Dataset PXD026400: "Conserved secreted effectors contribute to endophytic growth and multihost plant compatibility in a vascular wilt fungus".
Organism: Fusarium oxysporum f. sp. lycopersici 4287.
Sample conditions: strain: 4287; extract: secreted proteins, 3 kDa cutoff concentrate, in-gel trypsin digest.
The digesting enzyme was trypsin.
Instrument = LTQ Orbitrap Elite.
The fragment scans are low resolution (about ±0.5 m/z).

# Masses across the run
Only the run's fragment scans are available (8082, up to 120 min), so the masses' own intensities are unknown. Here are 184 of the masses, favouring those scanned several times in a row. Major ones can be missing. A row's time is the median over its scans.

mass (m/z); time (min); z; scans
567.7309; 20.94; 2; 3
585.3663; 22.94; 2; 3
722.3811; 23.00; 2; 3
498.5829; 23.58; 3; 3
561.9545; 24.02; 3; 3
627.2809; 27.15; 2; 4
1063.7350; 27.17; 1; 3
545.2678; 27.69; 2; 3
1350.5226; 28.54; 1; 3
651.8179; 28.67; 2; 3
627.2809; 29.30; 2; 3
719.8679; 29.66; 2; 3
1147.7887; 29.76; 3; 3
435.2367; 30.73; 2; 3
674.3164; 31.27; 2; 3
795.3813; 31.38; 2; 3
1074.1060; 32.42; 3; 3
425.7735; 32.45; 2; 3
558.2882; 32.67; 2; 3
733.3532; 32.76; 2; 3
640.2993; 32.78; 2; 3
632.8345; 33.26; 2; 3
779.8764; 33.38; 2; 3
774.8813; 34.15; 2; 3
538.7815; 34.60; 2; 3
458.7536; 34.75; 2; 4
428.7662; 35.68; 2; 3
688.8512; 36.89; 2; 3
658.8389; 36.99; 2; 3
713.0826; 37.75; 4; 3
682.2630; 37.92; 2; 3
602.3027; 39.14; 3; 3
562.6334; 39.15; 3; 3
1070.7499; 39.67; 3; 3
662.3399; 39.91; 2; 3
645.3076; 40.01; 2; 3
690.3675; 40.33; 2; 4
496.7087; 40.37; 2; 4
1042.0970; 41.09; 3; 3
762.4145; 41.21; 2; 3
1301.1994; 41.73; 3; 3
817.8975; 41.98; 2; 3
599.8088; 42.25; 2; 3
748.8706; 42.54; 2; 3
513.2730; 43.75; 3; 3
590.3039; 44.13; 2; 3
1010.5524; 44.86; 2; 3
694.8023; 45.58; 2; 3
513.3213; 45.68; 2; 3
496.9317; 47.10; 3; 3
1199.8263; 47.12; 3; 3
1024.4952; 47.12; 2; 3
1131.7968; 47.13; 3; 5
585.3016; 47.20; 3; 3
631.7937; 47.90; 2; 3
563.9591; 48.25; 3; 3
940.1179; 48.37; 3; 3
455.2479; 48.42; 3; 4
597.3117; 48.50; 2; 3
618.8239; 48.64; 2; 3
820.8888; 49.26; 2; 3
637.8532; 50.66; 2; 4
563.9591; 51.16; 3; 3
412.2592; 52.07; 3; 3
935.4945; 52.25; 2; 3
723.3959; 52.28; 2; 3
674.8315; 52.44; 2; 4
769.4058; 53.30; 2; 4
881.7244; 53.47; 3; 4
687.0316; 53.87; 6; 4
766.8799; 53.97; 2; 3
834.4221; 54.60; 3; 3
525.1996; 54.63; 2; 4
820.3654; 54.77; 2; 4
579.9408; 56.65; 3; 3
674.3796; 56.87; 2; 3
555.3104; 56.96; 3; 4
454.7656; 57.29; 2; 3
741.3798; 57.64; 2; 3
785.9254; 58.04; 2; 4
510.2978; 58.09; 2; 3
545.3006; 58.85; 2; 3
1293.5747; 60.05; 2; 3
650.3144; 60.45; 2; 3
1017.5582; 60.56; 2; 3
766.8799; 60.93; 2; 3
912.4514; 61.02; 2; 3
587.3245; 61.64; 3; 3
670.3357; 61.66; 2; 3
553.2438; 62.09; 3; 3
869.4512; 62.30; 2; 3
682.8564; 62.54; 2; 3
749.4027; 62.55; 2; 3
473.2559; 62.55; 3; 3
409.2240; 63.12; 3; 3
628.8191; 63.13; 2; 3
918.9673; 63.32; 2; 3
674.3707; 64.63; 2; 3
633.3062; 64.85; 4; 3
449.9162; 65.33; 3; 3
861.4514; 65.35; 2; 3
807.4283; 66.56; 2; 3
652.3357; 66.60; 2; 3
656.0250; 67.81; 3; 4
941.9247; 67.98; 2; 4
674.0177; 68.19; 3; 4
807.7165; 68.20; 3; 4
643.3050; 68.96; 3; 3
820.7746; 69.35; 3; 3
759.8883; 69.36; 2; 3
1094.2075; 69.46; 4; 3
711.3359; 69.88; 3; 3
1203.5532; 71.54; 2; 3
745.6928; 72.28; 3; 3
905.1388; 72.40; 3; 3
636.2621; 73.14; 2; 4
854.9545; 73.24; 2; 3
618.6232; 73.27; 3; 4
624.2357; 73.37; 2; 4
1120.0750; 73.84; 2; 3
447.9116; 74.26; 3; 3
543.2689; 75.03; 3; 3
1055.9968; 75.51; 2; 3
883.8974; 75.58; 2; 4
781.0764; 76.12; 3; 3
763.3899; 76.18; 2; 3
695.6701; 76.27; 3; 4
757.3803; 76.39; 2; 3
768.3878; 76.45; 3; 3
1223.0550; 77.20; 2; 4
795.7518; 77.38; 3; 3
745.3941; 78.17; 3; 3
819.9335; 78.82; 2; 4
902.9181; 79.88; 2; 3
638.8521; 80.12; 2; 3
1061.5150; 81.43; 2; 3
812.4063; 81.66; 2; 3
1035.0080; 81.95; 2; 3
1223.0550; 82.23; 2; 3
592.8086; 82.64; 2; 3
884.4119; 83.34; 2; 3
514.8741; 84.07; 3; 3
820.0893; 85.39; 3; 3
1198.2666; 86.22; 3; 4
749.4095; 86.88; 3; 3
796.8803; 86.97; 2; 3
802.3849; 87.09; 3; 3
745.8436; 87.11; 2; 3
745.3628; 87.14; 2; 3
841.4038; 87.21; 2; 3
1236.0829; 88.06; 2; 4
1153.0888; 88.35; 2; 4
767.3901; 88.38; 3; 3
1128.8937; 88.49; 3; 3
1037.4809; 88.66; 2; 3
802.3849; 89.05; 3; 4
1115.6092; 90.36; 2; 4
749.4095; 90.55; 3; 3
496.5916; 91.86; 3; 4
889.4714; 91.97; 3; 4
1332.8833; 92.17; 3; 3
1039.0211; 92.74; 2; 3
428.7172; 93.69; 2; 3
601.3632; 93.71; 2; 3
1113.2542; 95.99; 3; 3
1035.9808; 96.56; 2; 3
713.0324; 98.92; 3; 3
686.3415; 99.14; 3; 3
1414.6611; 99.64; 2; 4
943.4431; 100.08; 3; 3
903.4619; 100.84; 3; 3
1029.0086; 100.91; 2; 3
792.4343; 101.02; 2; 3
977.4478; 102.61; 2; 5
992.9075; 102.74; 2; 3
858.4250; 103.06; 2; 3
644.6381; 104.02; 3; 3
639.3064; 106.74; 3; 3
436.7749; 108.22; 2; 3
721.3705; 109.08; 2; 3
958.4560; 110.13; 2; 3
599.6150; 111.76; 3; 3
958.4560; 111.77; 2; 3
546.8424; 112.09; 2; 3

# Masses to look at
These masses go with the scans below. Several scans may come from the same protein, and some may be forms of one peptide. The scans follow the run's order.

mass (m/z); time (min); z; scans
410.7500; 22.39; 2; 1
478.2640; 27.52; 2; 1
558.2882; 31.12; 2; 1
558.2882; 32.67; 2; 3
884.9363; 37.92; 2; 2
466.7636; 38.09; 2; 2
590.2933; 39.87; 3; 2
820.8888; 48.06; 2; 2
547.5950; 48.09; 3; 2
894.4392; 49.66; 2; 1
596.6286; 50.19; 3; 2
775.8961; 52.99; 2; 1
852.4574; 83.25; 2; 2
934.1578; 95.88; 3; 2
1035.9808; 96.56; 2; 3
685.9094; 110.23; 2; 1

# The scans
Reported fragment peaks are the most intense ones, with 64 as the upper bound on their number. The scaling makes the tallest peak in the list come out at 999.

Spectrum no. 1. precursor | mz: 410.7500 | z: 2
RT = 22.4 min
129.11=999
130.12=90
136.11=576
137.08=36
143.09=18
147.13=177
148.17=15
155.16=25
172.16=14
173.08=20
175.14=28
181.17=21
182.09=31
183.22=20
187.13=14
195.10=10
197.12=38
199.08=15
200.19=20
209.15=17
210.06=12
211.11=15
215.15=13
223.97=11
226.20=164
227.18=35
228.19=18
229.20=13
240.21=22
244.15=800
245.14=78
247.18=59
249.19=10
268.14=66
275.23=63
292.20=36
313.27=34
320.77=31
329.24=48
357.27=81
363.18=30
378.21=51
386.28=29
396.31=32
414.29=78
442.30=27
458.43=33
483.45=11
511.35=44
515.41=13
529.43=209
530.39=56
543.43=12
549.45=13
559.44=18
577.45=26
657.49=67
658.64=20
Ions assigned: y1+ = 147.13 | y2+ = 244.15 | y3+ = 357.27 | y4+ = 458.43 | y5+ = 529.43 | y6+ = 657.49 | b2+ = 292.20 | b3+ = 363.18 | b5+ = 577.45 | y1-H2O+ = 129.11 | y2-H2O+ = 226.20 | y5-H2O+ = 511.35 | b2-NH3+ = 275.23 | y5+ 13C = 530.39 | y6+ 13C = 658.64
Best candidate: YKATLPK (0.99)
From: superoxide dismutase (FOXG_00474, A0A0J9U6E7)

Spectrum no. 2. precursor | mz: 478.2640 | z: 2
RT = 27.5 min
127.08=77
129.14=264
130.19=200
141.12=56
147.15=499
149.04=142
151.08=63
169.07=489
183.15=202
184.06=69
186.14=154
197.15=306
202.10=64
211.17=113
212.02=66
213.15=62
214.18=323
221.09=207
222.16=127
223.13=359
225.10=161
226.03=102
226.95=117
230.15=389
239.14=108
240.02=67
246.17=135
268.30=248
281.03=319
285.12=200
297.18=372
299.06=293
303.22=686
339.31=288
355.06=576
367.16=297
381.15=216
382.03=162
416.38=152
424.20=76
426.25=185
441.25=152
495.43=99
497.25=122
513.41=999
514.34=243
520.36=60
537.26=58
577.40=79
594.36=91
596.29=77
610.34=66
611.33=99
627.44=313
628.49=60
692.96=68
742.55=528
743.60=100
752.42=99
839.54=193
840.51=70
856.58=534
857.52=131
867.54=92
Ions assigned: y1+ = 147.15 | y2+ = 246.17 | y3+ = 303.22 | y4+ = 416.38 | y5+ = 513.41 | y6+ = 627.44 | y7+ = 742.55 | y8+ = 856.58 | b2+ = 214.18 | y1-H2O+ = 129.14 | y5-H2O+ = 495.43 | y6-NH3+ = 610.34 | b2-NH3+ = 197.15 | b4-NH3+ = 426.25 | a2+ = 186.14 | y5+ 13C = 514.34 | y6+ 13C = 628.49 | y7+ 13C = 743.60 | y8+ 13C = 857.52
Best candidate: VNDNPIGVK (0.99)
From: superoxide dismutase (FOXG_00474, A0A0J9U6E7)

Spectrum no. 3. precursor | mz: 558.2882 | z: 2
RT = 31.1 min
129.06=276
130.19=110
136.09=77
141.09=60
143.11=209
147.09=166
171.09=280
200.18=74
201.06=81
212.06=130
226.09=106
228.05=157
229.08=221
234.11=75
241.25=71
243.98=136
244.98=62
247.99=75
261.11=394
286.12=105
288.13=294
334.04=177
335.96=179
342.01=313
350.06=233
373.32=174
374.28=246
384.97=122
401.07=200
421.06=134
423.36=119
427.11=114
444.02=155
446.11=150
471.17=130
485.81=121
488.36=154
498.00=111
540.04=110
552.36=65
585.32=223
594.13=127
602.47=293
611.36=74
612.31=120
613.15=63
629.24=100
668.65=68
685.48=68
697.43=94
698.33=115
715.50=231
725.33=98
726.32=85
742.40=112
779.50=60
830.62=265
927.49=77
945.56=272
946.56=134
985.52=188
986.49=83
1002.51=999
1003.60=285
Ions assigned: y1+ = 147.09 | y2+ = 261.11 | y3+ = 374.28 | y4+ = 488.36 | y5+ = 602.47 | y6+ = 715.50 | y7+ = 830.62 | y8+ = 945.56 | y9+ = 1002.51 | b2+ = 171.09 | b3+ = 286.12 | b4+ = 401.07 | b7+ = 742.40 | y1-H2O+ = 129.06 | y5-NH3+ = 585.32 | y8-H2O+ = 927.49 | y9-NH3+ = 985.52 | b6-NH3+ = 611.36 | b7-NH3+ = 725.33 | a2+ = 143.11 | a4+ = 373.32 | y8+ 13C = 946.56 | y9-NH3+ 13C = 986.49 | y9+ 13C = 1003.60
Best candidate: IGDDINNLNK (0.99)
From: Peptide hydrolase (FOXG_09102, A0A0J9VAF2)

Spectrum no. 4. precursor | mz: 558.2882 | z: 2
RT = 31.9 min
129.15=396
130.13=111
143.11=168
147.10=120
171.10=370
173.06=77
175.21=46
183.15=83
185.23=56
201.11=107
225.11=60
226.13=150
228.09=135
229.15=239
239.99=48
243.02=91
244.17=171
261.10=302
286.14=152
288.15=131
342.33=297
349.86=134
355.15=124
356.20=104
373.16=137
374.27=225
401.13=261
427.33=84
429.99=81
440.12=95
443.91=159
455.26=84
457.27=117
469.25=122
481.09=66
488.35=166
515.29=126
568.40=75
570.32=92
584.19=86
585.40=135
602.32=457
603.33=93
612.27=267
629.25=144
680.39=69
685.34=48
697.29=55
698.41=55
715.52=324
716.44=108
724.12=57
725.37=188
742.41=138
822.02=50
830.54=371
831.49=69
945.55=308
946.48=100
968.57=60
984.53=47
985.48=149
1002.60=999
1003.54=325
The same precursor as scan 3. Shared peaks include scan 3's y2+, y3+, y4+, y5+, y6+, y7+, y8+ and y9+.
Ions assigned: y1+ = 147.10 | y2+ = 261.10 | y3+ = 374.27 | y4+ = 488.35 | y5+ = 602.32 | y6+ = 715.52 | y7+ = 830.54 | y8+ = 945.55 | y9+ = 1002.60 | b2+ = 171.10 | b3+ = 286.14 | b4+ = 401.13 | b7+ = 742.41 | y1-H2O+ = 129.15 | y2-NH3+ = 244.17 | y5-NH3+ = 585.40 | y6-NH3+ = 698.41 | y9-H2O+ = 984.53 | y9-NH3+ = 985.48 | b7-NH3+ = 725.37 | a2+ = 143.11 | a4+ = 373.16 | y5+ 13C = 603.33 | y6+ 13C = 716.44 | y7+ 13C = 831.49 | y8+ 13C = 946.48 | y9+ 13C = 1003.54
Best candidate: IGDDINNLNK (0.99)
From: Peptide hydrolase (FOXG_09102, A0A0J9VAF2)

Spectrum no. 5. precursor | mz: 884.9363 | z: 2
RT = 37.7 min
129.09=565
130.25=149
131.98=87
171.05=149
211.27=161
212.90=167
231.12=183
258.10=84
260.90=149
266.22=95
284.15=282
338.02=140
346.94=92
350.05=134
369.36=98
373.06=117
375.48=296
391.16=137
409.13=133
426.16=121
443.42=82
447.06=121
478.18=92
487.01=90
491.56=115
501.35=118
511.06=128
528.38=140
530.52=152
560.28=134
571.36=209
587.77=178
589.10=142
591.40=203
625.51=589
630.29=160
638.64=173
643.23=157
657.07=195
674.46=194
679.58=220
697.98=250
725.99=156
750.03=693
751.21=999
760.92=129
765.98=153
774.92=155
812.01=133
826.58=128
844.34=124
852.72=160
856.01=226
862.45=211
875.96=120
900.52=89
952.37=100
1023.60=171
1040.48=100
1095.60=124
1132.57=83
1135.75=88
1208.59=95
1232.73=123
Ions assigned: y2+ = 284.15 | y3+ = 447.06 | y5+ = 674.46 | y7+ = 952.37 | y8+ = 1023.60 | b11+ = 1095.60 | b12+ = 1208.59 | y1-H2O+ = 129.09 | y2-H2O+ = 266.22 | y11-H2O+ = 1232.73 | b2-H2O+ = 258.10 | b5-H2O+ = 501.35 | b7-NH3+ = 630.29 | precursor-H2O++ = 875.96
Best candidate: KFGGEAGVAYDINYHK (0.99)
From: Peptide hydrolase (FOXG_09102, A0A0J9VAF2)

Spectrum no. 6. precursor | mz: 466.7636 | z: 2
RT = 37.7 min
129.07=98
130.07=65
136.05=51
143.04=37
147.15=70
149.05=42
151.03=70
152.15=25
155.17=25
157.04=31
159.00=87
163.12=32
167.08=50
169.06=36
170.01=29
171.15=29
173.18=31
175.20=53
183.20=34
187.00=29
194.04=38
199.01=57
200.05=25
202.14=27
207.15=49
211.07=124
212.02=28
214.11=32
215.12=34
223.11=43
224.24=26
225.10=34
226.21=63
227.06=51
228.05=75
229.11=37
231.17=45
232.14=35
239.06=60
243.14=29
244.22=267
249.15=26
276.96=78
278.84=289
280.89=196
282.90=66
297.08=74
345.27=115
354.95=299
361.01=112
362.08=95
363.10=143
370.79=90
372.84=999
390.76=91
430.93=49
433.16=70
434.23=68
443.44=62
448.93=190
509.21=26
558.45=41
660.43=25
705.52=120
Ions assigned: y1+ = 147.15 | y2+ = 244.22 | y6+ = 705.52 | y1-H2O+ = 129.07 | y2-H2O+ = 226.21 | b2-NH3+ = 211.07
Best candidate: VQFSNLPK (0.90)
From: superoxide dismutase (FOXG_00474, A0A0J9U6E7)

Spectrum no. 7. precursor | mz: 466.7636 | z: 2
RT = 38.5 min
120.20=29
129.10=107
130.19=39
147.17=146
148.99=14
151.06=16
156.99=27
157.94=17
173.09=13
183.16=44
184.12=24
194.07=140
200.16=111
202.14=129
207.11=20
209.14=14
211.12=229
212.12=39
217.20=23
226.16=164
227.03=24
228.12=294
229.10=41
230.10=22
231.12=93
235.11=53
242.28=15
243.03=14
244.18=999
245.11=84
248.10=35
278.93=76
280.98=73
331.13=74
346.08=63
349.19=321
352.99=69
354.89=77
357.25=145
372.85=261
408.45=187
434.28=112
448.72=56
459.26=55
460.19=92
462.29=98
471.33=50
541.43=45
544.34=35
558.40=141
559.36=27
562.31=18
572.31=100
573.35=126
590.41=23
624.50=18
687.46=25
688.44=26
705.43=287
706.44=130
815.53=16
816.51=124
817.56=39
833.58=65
Same precursor as scan 6. The peaks in common include that scan's y1+, y2+ and y6+.
Ions assigned: y1+ = 147.17 | y2+ = 244.18 | y4+ = 471.33 | y5+ = 558.40 | y6+ = 705.43 | y7+ = 833.58 | b2+ = 228.12 | b4+ = 462.29 | y1-H2O+ = 129.10 | y2-H2O+ = 226.16 | y6-H2O+ = 687.46 | y6-NH3+ = 688.44 | y7-NH3+ = 816.51 | y7-H2O++ = 408.45 | b2-NH3+ = 211.12 | a2+ = 200.16 | a4+ = 434.28 | y3+ or b3-H2O+ = 357.25 | imm F = 120.20 | y6+ 13C = 706.44 | y7-NH3+ 13C = 817.56
Best candidate: VQFSNLPK (0.99)
From: superoxide dismutase (FOXG_00474, A0A0J9U6E7)

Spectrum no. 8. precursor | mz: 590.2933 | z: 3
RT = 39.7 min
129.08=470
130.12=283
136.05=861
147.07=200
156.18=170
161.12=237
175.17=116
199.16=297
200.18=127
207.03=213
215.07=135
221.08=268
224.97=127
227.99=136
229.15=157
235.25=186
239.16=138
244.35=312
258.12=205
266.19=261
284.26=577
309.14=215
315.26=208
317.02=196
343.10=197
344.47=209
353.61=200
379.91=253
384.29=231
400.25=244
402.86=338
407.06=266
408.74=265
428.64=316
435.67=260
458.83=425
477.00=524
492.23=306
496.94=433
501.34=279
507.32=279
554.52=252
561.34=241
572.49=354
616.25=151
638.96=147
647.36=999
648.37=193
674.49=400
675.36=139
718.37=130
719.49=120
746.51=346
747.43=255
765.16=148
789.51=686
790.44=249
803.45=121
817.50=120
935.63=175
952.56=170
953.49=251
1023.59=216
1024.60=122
The same neutral mass as scan 5, at another charge, but 2 min later. Shared peaks include that scan's y2+, y5+, y7+ and y8+.
Ions assigned: y1+ = 147.07 | y2+ = 284.26 | y4+ = 561.34 | y5+ = 674.49 | y6+ = 789.51 | y7+ = 952.56 | y7++ = 477.00 | y8+ = 1023.59 | b7+ = 647.36 | b8+ = 746.51 | b9+ = 817.50 | b3-H2O+ = 315.26 | b5-H2O+ = 501.34 | imm Y = 136.05 | b7+ 13C = 648.37 | y5+ 13C = 675.36 | y6+ 13C = 790.44 | y8+ 13C = 1024.60
Best candidate: KFGGEAGVAYDINYHK (0.99)
From: Peptide hydrolase (FOXG_09102, A0A0J9VAF2)

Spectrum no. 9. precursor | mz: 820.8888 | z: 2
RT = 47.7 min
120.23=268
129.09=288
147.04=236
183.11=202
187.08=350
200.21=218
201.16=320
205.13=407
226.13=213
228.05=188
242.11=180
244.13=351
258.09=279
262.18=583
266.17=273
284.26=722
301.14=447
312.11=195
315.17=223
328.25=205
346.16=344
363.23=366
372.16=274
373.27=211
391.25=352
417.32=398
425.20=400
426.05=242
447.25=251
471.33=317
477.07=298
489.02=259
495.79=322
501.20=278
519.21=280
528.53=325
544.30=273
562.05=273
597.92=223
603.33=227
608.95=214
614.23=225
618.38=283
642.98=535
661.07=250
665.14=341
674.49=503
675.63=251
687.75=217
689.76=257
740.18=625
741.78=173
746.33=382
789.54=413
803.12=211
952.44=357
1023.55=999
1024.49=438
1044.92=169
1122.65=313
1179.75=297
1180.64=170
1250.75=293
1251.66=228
Compared with scan 5, the neutral mass is about 128.10 Da lighter. Shared peaks include that scan's y2+, y3+, y5+, y7+ and y8+.
Ions assigned: y1+ = 147.04 | y2+ = 284.26 | y3+ = 447.25 | y5+ = 674.49 | y6+ = 789.54 | y7+ = 952.44 | y7++ = 477.07 | y8+ = 1023.55 | y9+ = 1122.65 | y9++ = 562.05 | y10+ = 1179.75 | y11+ = 1250.75 | b2+ = 205.13 | b3+ = 262.18 | b4+ = 391.25 | b6+ = 519.21 | b7+ = 618.38 | y1-H2O+ = 129.09 | y2-H2O+ = 266.17 | y4-NH3+ = 544.30 | b2-H2O+ = 187.08 | b3-H2O+ = 244.13 | b6-H2O+ = 501.20 | a4+ = 363.23 | y5+ 13C = 675.63 | y8+ 13C = 1024.49 | y10+ 13C = 1180.64 | y11+ 13C = 1251.66
Best candidate: FGGEAGVAYDINYHK (0.99)
From: Peptide hydrolase (FOXG_09102, A0A0J9VAF2)

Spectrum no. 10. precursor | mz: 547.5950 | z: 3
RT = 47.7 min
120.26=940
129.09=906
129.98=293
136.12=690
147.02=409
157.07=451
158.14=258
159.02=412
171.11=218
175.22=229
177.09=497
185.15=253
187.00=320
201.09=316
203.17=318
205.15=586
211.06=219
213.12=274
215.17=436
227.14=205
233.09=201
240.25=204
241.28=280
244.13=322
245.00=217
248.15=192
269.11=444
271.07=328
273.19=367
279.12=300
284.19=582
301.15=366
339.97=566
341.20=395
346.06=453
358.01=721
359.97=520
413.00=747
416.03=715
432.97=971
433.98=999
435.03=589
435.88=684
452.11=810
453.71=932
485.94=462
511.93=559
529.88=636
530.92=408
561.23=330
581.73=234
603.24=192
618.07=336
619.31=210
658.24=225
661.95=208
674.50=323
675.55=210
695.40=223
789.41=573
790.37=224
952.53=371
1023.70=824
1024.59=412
Same neutral mass as scan 9, in a different charge state and at about the same time. Shared peaks include scan 9's b2+, y1+, y2+, y5+, y6+, y7+ and y8+.
Ions assigned: y1+ = 147.02 | y2+ = 284.19 | y4+ = 561.23 | y5+ = 674.50 | y6+ = 789.41 | y7+ = 952.53 | y8+ = 1023.70 | b2+ = 205.15 | y1-H2O+ = 129.09 | a2+ = 177.09 | imm F = 120.26 | imm Y = 136.12 | y6+ 13C = 790.37 | y8+ 13C = 1024.59
Best candidate: FGGEAGVAYDINYHK (0.99)
From: Peptide hydrolase (FOXG_09102, A0A0J9VAF2)

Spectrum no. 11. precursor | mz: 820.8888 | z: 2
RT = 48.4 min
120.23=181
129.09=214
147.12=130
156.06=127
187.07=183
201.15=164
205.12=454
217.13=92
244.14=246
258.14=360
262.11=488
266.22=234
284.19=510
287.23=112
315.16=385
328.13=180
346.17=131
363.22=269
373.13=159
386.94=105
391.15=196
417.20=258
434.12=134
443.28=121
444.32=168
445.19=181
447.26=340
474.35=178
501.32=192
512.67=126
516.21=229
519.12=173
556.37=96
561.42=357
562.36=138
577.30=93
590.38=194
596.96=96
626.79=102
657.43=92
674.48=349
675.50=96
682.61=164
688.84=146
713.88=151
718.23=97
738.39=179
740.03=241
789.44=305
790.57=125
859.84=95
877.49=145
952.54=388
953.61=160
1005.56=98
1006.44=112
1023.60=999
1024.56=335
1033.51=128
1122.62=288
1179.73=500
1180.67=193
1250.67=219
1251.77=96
The same precursor as scan 9. Shared peaks include that scan's y3+, y5+, y6+, y7+, y8+, y9+, y10+ and y11+.
Ions assigned: y1+ = 147.12 | y2+ = 284.19 | y3+ = 447.26 | y4+ = 561.42 | y5+ = 674.48 | y6+ = 789.44 | y7+ = 952.54 | y8+ = 1023.60 | y9+ = 1122.62 | y10+ = 1179.73 | y11+ = 1250.67 | b2+ = 205.12 | b3+ = 262.11 | b4+ = 391.15 | b6+ = 519.12 | y1-H2O+ = 129.09 | y2-H2O+ = 266.22 | y5-NH3+ = 657.43 | y8-H2O+ = 1005.56 | b2-H2O+ = 187.07 | b3-H2O+ = 244.14 | b4-H2O+ = 373.13 | b5-H2O+ = 444.32 | b6-H2O+ = 501.32 | a4+ = 363.22 | y10++ or a7+ = 590.38 | y4+ 13C = 562.36 | y5+ 13C = 675.50 | y6+ 13C = 790.57 | y7+ 13C = 953.61 | y8+ 13C = 1024.56 | y10+ 13C = 1180.67 | y11+ 13C = 1251.77
Best candidate: FGGEAGVAYDINYHK (0.99)
From: Peptide hydrolase (FOXG_09102, A0A0J9VAF2)

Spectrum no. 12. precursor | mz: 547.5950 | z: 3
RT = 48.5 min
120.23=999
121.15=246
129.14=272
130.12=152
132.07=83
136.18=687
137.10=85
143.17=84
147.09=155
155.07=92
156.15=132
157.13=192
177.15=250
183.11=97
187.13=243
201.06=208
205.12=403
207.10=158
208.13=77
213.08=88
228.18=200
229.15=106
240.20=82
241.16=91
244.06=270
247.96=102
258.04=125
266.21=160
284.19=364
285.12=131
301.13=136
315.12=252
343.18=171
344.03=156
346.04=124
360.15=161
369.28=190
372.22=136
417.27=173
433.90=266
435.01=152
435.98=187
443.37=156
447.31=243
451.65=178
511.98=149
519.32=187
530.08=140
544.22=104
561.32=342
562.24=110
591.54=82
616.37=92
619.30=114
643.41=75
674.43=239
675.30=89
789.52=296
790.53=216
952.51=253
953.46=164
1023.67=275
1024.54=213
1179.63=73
Same precursor as scan 10. Shared peaks include scan 10's b2+, y1+, y2+, y4+, y5+, y6+, y7+ and y8+.
Ions assigned: y1+ = 147.09 | y2+ = 284.19 | y3+ = 447.31 | y4+ = 561.32 | y5+ = 674.43 | y6+ = 789.52 | y7+ = 952.51 | y8+ = 1023.67 | y10+ = 1179.63 | b2+ = 205.12 | b6+ = 519.32 | y1-H2O+ = 129.14 | y2-H2O+ = 266.21 | b2-H2O+ = 187.13 | a2+ = 177.15 | imm F = 120.23 | imm Y = 136.18 | y4+ 13C = 562.24 | y5+ 13C = 675.30 | y7+ 13C = 953.46 | y8+ 13C = 1024.54
Best candidate: FGGEAGVAYDINYHK (0.99)
From: Peptide hydrolase (FOXG_09102, A0A0J9VAF2)

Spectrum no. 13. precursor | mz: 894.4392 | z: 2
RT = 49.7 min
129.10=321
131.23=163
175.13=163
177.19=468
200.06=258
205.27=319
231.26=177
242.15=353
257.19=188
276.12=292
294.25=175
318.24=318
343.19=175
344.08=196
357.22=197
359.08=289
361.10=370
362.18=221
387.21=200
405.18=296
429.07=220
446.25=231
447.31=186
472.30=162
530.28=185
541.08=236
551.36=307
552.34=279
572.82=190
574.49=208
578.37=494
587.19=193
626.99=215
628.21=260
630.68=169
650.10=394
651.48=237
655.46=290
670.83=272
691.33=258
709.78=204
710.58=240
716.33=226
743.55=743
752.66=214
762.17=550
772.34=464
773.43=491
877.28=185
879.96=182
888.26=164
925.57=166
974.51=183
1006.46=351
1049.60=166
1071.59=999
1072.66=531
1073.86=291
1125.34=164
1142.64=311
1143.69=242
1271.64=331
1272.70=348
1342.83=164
Ions assigned: y2+ = 294.25 | y5+ = 578.37 | y7+ = 772.34 | y9+ = 974.51 | y10+ = 1071.59 | y11+ = 1142.64 | y12+ = 1271.64 | y13+ = 1342.83 | b2+ = 205.27 | b3+ = 318.24 | b4+ = 446.25 | y1-H2O+ = 129.10 | y3-NH3+ = 405.18 | a2+ = 177.19 | y10+ 13C = 1072.66 | y11+ 13C = 1143.69
Best candidate: GFIQAEAPSDGHGVQFK (0.99)
From: superoxide dismutase (FOXG_00474, A0A0J9U6E7)

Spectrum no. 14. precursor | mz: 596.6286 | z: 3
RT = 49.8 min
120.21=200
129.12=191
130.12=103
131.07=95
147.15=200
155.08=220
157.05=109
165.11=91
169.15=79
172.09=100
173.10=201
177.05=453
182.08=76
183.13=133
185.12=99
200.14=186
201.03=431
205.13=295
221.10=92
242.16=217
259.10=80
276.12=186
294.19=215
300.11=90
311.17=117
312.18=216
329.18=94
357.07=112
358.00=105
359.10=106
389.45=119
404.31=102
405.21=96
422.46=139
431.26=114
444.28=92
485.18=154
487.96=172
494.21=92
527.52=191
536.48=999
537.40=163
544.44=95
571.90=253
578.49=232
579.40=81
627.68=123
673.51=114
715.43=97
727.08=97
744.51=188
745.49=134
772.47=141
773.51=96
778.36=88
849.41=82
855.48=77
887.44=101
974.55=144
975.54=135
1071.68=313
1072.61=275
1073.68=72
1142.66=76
Same neutral mass as scan 13, in a different charge state and at about the same time. Recurring here: scan 13's b2+, y2+, y5+, y7+, y9+, y10+ and y11+.
Ions assigned: y1+ = 147.15 | y2+ = 294.19 | y5+ = 578.49 | y6+ = 715.43 | y7+ = 772.47 | y8+ = 887.44 | y8++ = 444.28 | y9+ = 974.55 | y9++ = 487.96 | y10+ = 1071.68 | y10++ = 536.48 | y11+ = 1142.66 | y11++ = 571.90 | b2+ = 205.13 | y1-H2O+ = 129.12 | y3-H2O+ = 404.31 | a2+ = 177.05 | imm F = 120.21 | y5+ 13C = 579.40
Best candidate: GFIQAEAPSDGHGVQFK (0.99)
From: superoxide dismutase (FOXG_00474, A0A0J9U6E7)

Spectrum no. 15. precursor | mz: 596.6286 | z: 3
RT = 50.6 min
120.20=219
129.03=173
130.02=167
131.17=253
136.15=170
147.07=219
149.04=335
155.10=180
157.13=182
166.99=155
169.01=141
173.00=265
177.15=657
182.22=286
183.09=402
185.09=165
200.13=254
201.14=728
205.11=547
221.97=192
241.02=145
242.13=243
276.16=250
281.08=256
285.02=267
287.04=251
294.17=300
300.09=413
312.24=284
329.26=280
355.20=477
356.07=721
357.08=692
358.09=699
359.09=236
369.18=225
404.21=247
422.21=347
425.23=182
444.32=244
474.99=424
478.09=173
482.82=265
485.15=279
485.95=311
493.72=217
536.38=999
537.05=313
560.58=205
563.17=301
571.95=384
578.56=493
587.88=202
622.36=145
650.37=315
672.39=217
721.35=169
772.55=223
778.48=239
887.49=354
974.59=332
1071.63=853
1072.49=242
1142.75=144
The same precursor as scan 14. The peaks in common include scan 14's y7+, y8+, y8++, y9+, y10+, y10++, y11+ and y11++.
Ions assigned: y1+ = 147.07 | y2+ = 294.17 | y3+ = 422.21 | y5+ = 578.56 | y7+ = 772.55 | y8+ = 887.49 | y8++ = 444.32 | y9+ = 974.59 | y10+ = 1071.63 | y10++ = 536.38 | y10+++ = 358.09 | y11+ = 1142.75 | y11++ = 571.95 | b2+ = 205.11 | y2-H2O+ = 276.16 | y3-H2O+ = 404.21 | a2+ = 177.15 | imm F = 120.20 | y10+ 13C = 1072.49
Best candidate: GFIQAEAPSDGHGVQFK (0.99)
From: superoxide dismutase (FOXG_00474, A0A0J9U6E7)

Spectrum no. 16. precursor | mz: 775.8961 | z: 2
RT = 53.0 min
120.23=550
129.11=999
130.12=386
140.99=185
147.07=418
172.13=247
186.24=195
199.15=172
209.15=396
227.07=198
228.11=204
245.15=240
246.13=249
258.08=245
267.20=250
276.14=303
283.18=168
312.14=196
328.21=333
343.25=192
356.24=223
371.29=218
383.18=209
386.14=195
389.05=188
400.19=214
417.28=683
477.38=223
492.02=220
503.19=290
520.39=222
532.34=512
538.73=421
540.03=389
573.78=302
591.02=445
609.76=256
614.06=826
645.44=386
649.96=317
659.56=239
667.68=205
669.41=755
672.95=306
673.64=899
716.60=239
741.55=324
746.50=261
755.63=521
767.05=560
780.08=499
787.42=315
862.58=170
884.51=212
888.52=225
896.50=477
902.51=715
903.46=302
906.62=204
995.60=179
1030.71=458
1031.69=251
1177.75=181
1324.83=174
Ions assigned: y1+ = 147.07 | y2+ = 246.13 | y4+ = 417.28 | y5+ = 532.34 | y6+ = 645.44 | y8+ = 787.42 | y9+ = 902.51 | y10+ = 1030.71 | y11+ = 1177.75 | y12+ = 1324.83 | b2+ = 227.07 | b8+ = 906.62 | y1-H2O+ = 129.11 | y3-NH3+ = 343.25 | y4-NH3+ = 400.19 | y9-H2O+ = 884.51 | b2-H2O+ = 209.15 | b3-H2O+ = 356.24 | b4-H2O+ = 503.19 | b6-H2O+ = 746.50 | b8-H2O+ = 888.52 | a2+ = 199.15 | precursor-H2O++ = 767.05 | imm F = 120.23 | y9+ 13C = 903.46 | y10+ 13C = 1031.69
Best candidate: EPFFKDAAIDGNVK (0.99)
From: superoxide dismutase (FOXG_00474, A0A0J9U6E7)

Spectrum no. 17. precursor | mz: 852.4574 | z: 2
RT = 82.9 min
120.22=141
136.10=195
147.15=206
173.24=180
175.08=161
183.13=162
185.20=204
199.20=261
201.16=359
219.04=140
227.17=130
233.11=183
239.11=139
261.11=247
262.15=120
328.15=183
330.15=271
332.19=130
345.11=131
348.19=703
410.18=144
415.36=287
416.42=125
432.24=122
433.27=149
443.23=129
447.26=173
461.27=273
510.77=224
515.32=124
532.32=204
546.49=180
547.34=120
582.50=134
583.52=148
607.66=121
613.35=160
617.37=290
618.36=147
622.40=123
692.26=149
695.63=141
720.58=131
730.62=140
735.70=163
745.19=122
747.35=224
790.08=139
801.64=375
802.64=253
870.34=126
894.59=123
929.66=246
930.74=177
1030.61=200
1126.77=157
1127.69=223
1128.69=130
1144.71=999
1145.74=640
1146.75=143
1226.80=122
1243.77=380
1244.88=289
Ions assigned: y1+ = 175.08 | y4+ = 432.24 | y5+ = 546.49 | y6+ = 617.37 | y7+ = 730.62 | y8+ = 801.64 | y9+ = 929.66 | y10+ = 1030.61 | y11+ = 1144.71 | y12+ = 1243.77 | y12++ = 622.40 | b2+ = 201.16 | b3+ = 348.19 | b4+ = 461.27 | y11-NH3+ = 1127.69 | b2-H2O+ = 183.13 | b3-H2O+ = 330.15 | b4-H2O+ = 443.23 | a2+ = 173.24 | a4+ = 433.27 | a5+ = 532.32 | imm F = 120.22 | y6+ 13C = 618.36 | y9+ 13C = 930.74 | y11-NH3+ 13C = 1128.69 | y11+ 13C = 1145.74 | y12+ 13C = 1244.88
Best candidate: EAFLVNTQAIANSVAR (0.99)
From: Peptide hydrolase (FOXG_09102, A0A0J9VAF2)

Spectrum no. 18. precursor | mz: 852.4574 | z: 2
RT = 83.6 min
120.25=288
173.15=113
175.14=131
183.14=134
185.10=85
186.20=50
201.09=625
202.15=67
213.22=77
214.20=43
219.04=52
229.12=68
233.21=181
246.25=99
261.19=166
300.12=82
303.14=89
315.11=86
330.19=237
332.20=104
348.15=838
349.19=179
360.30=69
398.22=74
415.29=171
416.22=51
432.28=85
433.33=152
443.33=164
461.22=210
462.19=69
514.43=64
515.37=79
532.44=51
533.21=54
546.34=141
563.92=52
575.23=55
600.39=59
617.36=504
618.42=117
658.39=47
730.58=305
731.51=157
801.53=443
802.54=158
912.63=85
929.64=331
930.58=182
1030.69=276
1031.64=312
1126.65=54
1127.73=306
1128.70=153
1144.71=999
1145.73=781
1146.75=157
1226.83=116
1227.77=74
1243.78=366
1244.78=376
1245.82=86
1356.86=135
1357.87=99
The same precursor as scan 17. The peaks in common include that scan's y5+, y6+, y7+, y8+, y9+, y10+, y11+ and y12+.
Ions assigned: y1+ = 175.14 | y2+ = 246.25 | y4+ = 432.28 | y5+ = 546.34 | y6+ = 617.36 | y7+ = 730.58 | y8+ = 801.53 | y9+ = 929.64 | y10+ = 1030.69 | y11+ = 1144.71 | y12+ = 1243.78 | y13+ = 1356.86 | b2+ = 201.09 | b3+ = 348.15 | b4+ = 461.22 | y2-NH3+ = 229.12 | y4-NH3+ = 415.29 | y6-NH3+ = 600.39 | y9-NH3+ = 912.63 | y11-H2O+ = 1126.65 | y11-H2O++ = 563.92 | b2-H2O+ = 183.14 | b3-H2O+ = 330.19 | b4-H2O+ = 443.33 | a2+ = 173.15 | a4+ = 433.33 | a5+ = 532.44 | imm F = 120.25 | y4-NH3+ 13C = 416.22 | b4+ 13C = 462.19 | y6+ 13C = 618.42 | y7+ 13C = 731.51 | y8+ 13C = 802.54 | y9+ 13C = 930.58 | y11+ 13C = 1145.73 | y13+ 13C = 1357.87
Best candidate: EAFLVNTQAIANSVAR (0.99)
From: Peptide hydrolase (FOXG_09102, A0A0J9VAF2)

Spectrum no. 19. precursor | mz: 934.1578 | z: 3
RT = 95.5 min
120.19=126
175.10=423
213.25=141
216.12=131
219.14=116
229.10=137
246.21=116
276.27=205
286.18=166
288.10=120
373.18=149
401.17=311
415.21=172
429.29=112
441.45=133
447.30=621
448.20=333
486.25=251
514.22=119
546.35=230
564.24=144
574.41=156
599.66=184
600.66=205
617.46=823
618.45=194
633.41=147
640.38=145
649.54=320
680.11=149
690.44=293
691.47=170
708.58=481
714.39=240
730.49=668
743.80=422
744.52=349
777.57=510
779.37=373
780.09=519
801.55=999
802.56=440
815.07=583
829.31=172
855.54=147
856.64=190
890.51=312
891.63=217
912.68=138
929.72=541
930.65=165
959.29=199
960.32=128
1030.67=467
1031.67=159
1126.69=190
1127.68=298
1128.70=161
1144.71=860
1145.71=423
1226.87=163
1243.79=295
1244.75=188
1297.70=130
Against scan 17, this peptide measures about 1096.55 Da heavier. The peaks in common include scan 17's y5+, y6+, y7+, y8+, y9+, y10+, y11+ and y12+. Moved by the same mass: scan 17's b2+ to 1297.70 (b12+ here).
Ions assigned: y1+ = 175.10 | y2+ = 246.21 | y5+ = 546.35 | y6+ = 617.46 | y7+ = 730.49 | y8+ = 801.55 | y9+ = 929.72 | y10+ = 1030.67 | y11+ = 1144.71 | y12+ = 1243.79 | b3+ = 286.18 | b4+ = 401.17 | b5+ = 514.22 | b8+ = 855.54 | b12+ = 1297.70 | b14++ = 779.37 | b15++ = 829.31 | y11-H2O+ = 1126.69 | y11-NH3+ = 1127.68 | b12++ or y18+++ = 649.54 | imm F = 120.19 | y6+ 13C = 618.45 | y8+ 13C = 802.56 | y9+ 13C = 930.65 | y10+ 13C = 1031.67 | y11-NH3+ 13C = 1128.70 | y11+ 13C = 1145.71 | y12+ 13C = 1244.75
Best candidate: IGDDINNLNKEAFLVNTQAIANSVAR (0.99)
From: Peptide hydrolase (FOXG_09102, A0A0J9VAF2)

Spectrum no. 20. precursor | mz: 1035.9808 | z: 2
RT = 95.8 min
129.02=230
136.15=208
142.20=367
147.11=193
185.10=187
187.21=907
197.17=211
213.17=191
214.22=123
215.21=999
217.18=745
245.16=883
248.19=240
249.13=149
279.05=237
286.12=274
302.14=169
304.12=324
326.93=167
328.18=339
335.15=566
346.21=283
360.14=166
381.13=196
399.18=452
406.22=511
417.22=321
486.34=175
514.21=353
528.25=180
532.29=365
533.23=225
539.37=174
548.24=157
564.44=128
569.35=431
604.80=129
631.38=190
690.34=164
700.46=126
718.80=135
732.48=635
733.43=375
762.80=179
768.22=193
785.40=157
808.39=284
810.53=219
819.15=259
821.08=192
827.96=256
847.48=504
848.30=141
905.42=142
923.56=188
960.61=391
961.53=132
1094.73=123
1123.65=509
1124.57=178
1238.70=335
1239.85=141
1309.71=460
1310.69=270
Ions assigned: y1+ = 147.11 | y2+ = 248.19 | y3+ = 335.15 | y4+ = 406.22 | y5+ = 569.35 | y6+ = 732.48 | y7+ = 847.48 | y8+ = 960.61 | y9+ = 1123.65 | y10+ = 1238.70 | y11+ = 1309.71 | y14++ = 827.96 | b2+ = 215.21 | b3+ = 302.14 | b4+ = 417.22 | b5+ = 514.21 | b2-H2O+ = 197.17 | b4-H2O+ = 399.18 | a2+ = 187.21 | a5+ = 486.34 | imm Y = 136.15 | y6+ 13C = 733.43 | y7+ 13C = 848.30 | y8+ 13C = 961.53 | y9+ 13C = 1124.57 | y10+ 13C = 1239.85 | y11+ 13C = 1310.69
Best candidate: ITSDPFTADYIDYYASTK (0.99)
From: superoxide dismutase (FOXG_00474, A0A0J9U6E7)

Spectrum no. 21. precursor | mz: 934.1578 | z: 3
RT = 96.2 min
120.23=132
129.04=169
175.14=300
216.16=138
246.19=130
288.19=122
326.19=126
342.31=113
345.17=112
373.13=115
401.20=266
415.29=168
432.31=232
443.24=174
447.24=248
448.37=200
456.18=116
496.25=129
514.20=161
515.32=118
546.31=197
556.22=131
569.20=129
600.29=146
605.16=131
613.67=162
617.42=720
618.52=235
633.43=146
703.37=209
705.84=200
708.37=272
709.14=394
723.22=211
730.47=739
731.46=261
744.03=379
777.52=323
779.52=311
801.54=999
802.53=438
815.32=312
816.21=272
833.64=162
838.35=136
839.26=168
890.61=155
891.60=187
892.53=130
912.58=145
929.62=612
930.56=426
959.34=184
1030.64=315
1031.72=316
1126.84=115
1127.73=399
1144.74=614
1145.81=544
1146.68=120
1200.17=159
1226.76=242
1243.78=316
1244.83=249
Same precursor as scan 19. Recurring here: that scan's y5+, y6+, y7+, y8+, y9+, y10+, y11+ and y12+.
Ions assigned: y1+ = 175.14 | y2+ = 246.19 | y3+ = 345.17 | y4+ = 432.31 | y5+ = 546.31 | y6+ = 617.42 | y7+ = 730.47 | y8+ = 801.54 | y9+ = 929.62 | y10+ = 1030.64 | y11+ = 1144.74 | y12+ = 1243.78 | y23+++ = 839.26 | b4+ = 401.20 | b5+ = 514.20 | b13++ = 723.22 | b14++ = 779.52 | y4-NH3+ = 415.29 | y9-NH3+ = 912.58 | b5-H2O+ = 496.25 | y6-NH3+ or a6+ = 600.29 | b11+ or y12-NH3+ = 1226.76 | imm F = 120.23 | y6+ 13C = 618.52 | y7+ 13C = 731.46 | y8+ 13C = 802.53 | y9+ 13C = 930.56 | y11+ 13C = 1145.81 | y12+ 13C = 1244.83
Best candidate: IGDDINNLNKEAFLVNTQAIANSVAR (0.99)
From: Peptide hydrolase (FOXG_09102, A0A0J9VAF2)

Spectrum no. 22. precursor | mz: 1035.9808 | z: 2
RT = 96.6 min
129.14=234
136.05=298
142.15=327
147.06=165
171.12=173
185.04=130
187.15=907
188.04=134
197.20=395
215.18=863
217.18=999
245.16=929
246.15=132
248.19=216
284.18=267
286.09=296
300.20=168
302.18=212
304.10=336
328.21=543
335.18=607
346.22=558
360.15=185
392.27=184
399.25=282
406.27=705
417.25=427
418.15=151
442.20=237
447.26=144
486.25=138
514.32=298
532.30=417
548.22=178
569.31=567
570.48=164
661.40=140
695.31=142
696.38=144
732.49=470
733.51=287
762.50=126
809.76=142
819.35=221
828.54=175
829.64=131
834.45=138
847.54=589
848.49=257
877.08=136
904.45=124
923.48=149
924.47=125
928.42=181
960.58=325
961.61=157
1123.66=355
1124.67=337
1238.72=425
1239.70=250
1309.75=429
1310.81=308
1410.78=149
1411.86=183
The same precursor as scan 20. Recurring here: scan 20's y4+, y5+, y6+, y7+, y8+, y9+, y10+ and y11+.
Ions assigned: y1+ = 147.06 | y2+ = 248.19 | y3+ = 335.18 | y4+ = 406.27 | y5+ = 569.31 | y6+ = 732.49 | y7+ = 847.54 | y8+ = 960.58 | y9+ = 1123.66 | y10+ = 1238.72 | y11+ = 1309.75 | y12+ = 1410.78 | b2+ = 215.18 | b3+ = 302.18 | b4+ = 417.25 | b5+ = 514.32 | b6+ = 661.40 | b7+ = 762.50 | y1-H2O+ = 129.14 | b2-H2O+ = 197.20 | b3-H2O+ = 284.18 | b4-H2O+ = 399.25 | a2+ = 187.15 | a5+ = 486.25 | imm Y = 136.05 | b4+ 13C = 418.15 | y5+ 13C = 570.48 | y6+ 13C = 733.51 | y7+ 13C = 848.49 | y8+ 13C = 961.61 | y10+ 13C = 1239.70 | y11+ 13C = 1310.81
Best candidate: ITSDPFTADYIDYYASTK (0.99)
From: superoxide dismutase (FOXG_00474, A0A0J9U6E7)

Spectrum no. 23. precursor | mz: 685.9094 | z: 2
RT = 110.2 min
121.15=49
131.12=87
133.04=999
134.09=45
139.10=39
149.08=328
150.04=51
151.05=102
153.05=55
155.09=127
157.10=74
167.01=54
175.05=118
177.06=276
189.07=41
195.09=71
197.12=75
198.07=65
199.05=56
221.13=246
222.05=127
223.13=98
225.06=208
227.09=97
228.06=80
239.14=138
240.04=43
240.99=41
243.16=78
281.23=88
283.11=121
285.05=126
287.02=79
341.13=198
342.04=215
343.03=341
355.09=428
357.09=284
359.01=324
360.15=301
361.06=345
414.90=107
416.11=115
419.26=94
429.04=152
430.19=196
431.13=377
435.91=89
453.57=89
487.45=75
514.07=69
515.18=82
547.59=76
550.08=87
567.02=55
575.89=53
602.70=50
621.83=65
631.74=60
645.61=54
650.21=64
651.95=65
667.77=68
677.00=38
Ions assigned: none made
Best candidate: no reliable match

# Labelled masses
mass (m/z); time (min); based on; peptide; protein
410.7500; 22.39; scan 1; YKATLPK; superoxide dismutase (A0A0J9U6E7)
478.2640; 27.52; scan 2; VNDNPIGVK; superoxide dismutase (A0A0J9U6E7)
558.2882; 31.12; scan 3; IGDDINNLNK; Peptide hydrolase (A0A0J9VAF2)
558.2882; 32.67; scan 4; IGDDINNLNK; Peptide hydrolase (A0A0J9VAF2)
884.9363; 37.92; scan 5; KFGGEAGVAYDINYHK; Peptide hydrolase (A0A0J9VAF2)
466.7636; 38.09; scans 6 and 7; VQFSNLPK; superoxide dismutase (A0A0J9U6E7)
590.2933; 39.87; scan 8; KFGGEAGVAYDINYHK; Peptide hydrolase (A0A0J9VAF2)
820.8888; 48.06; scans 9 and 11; FGGEAGVAYDINYHK; Peptide hydrolase (A0A0J9VAF2)
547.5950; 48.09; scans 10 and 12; FGGEAGVAYDINYHK; Peptide hydrolase (A0A0J9VAF2)
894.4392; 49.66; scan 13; GFIQAEAPSDGHGVQFK; superoxide dismutase (A0A0J9U6E7)
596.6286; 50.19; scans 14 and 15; GFIQAEAPSDGHGVQFK; superoxide dismutase (A0A0J9U6E7)
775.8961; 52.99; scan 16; EPFFKDAAIDGNVK; superoxide dismutase (A0A0J9U6E7)
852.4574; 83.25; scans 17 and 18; EAFLVNTQAIANSVAR; Peptide hydrolase (A0A0J9VAF2)
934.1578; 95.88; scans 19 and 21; IGDDINNLNKEAFLVNTQAIANSVAR; Peptide hydrolase (A0A0J9VAF2)
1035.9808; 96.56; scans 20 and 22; ITSDPFTADYIDYYASTK; superoxide dismutase (A0A0J9U6E7)
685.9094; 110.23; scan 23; not assigned; -

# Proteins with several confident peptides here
- Scans 1, 2, 6, 7, 13, 14, 15, 16, 20 and 22: 6 peptides of superoxide dismutase (FOXG_00474, A0A0J9U6E7). These scans cover residues 30-84 and 142-159 of its 263 residues.
- Scans 3, 4, 5, 8, 9, 10, 11, 12, 17, 18, 19 and 21: 5 peptides of Peptide hydrolase (FOXG_09102, A0A0J9VAF2). These scans cover residues 406-447 of its 491 residues.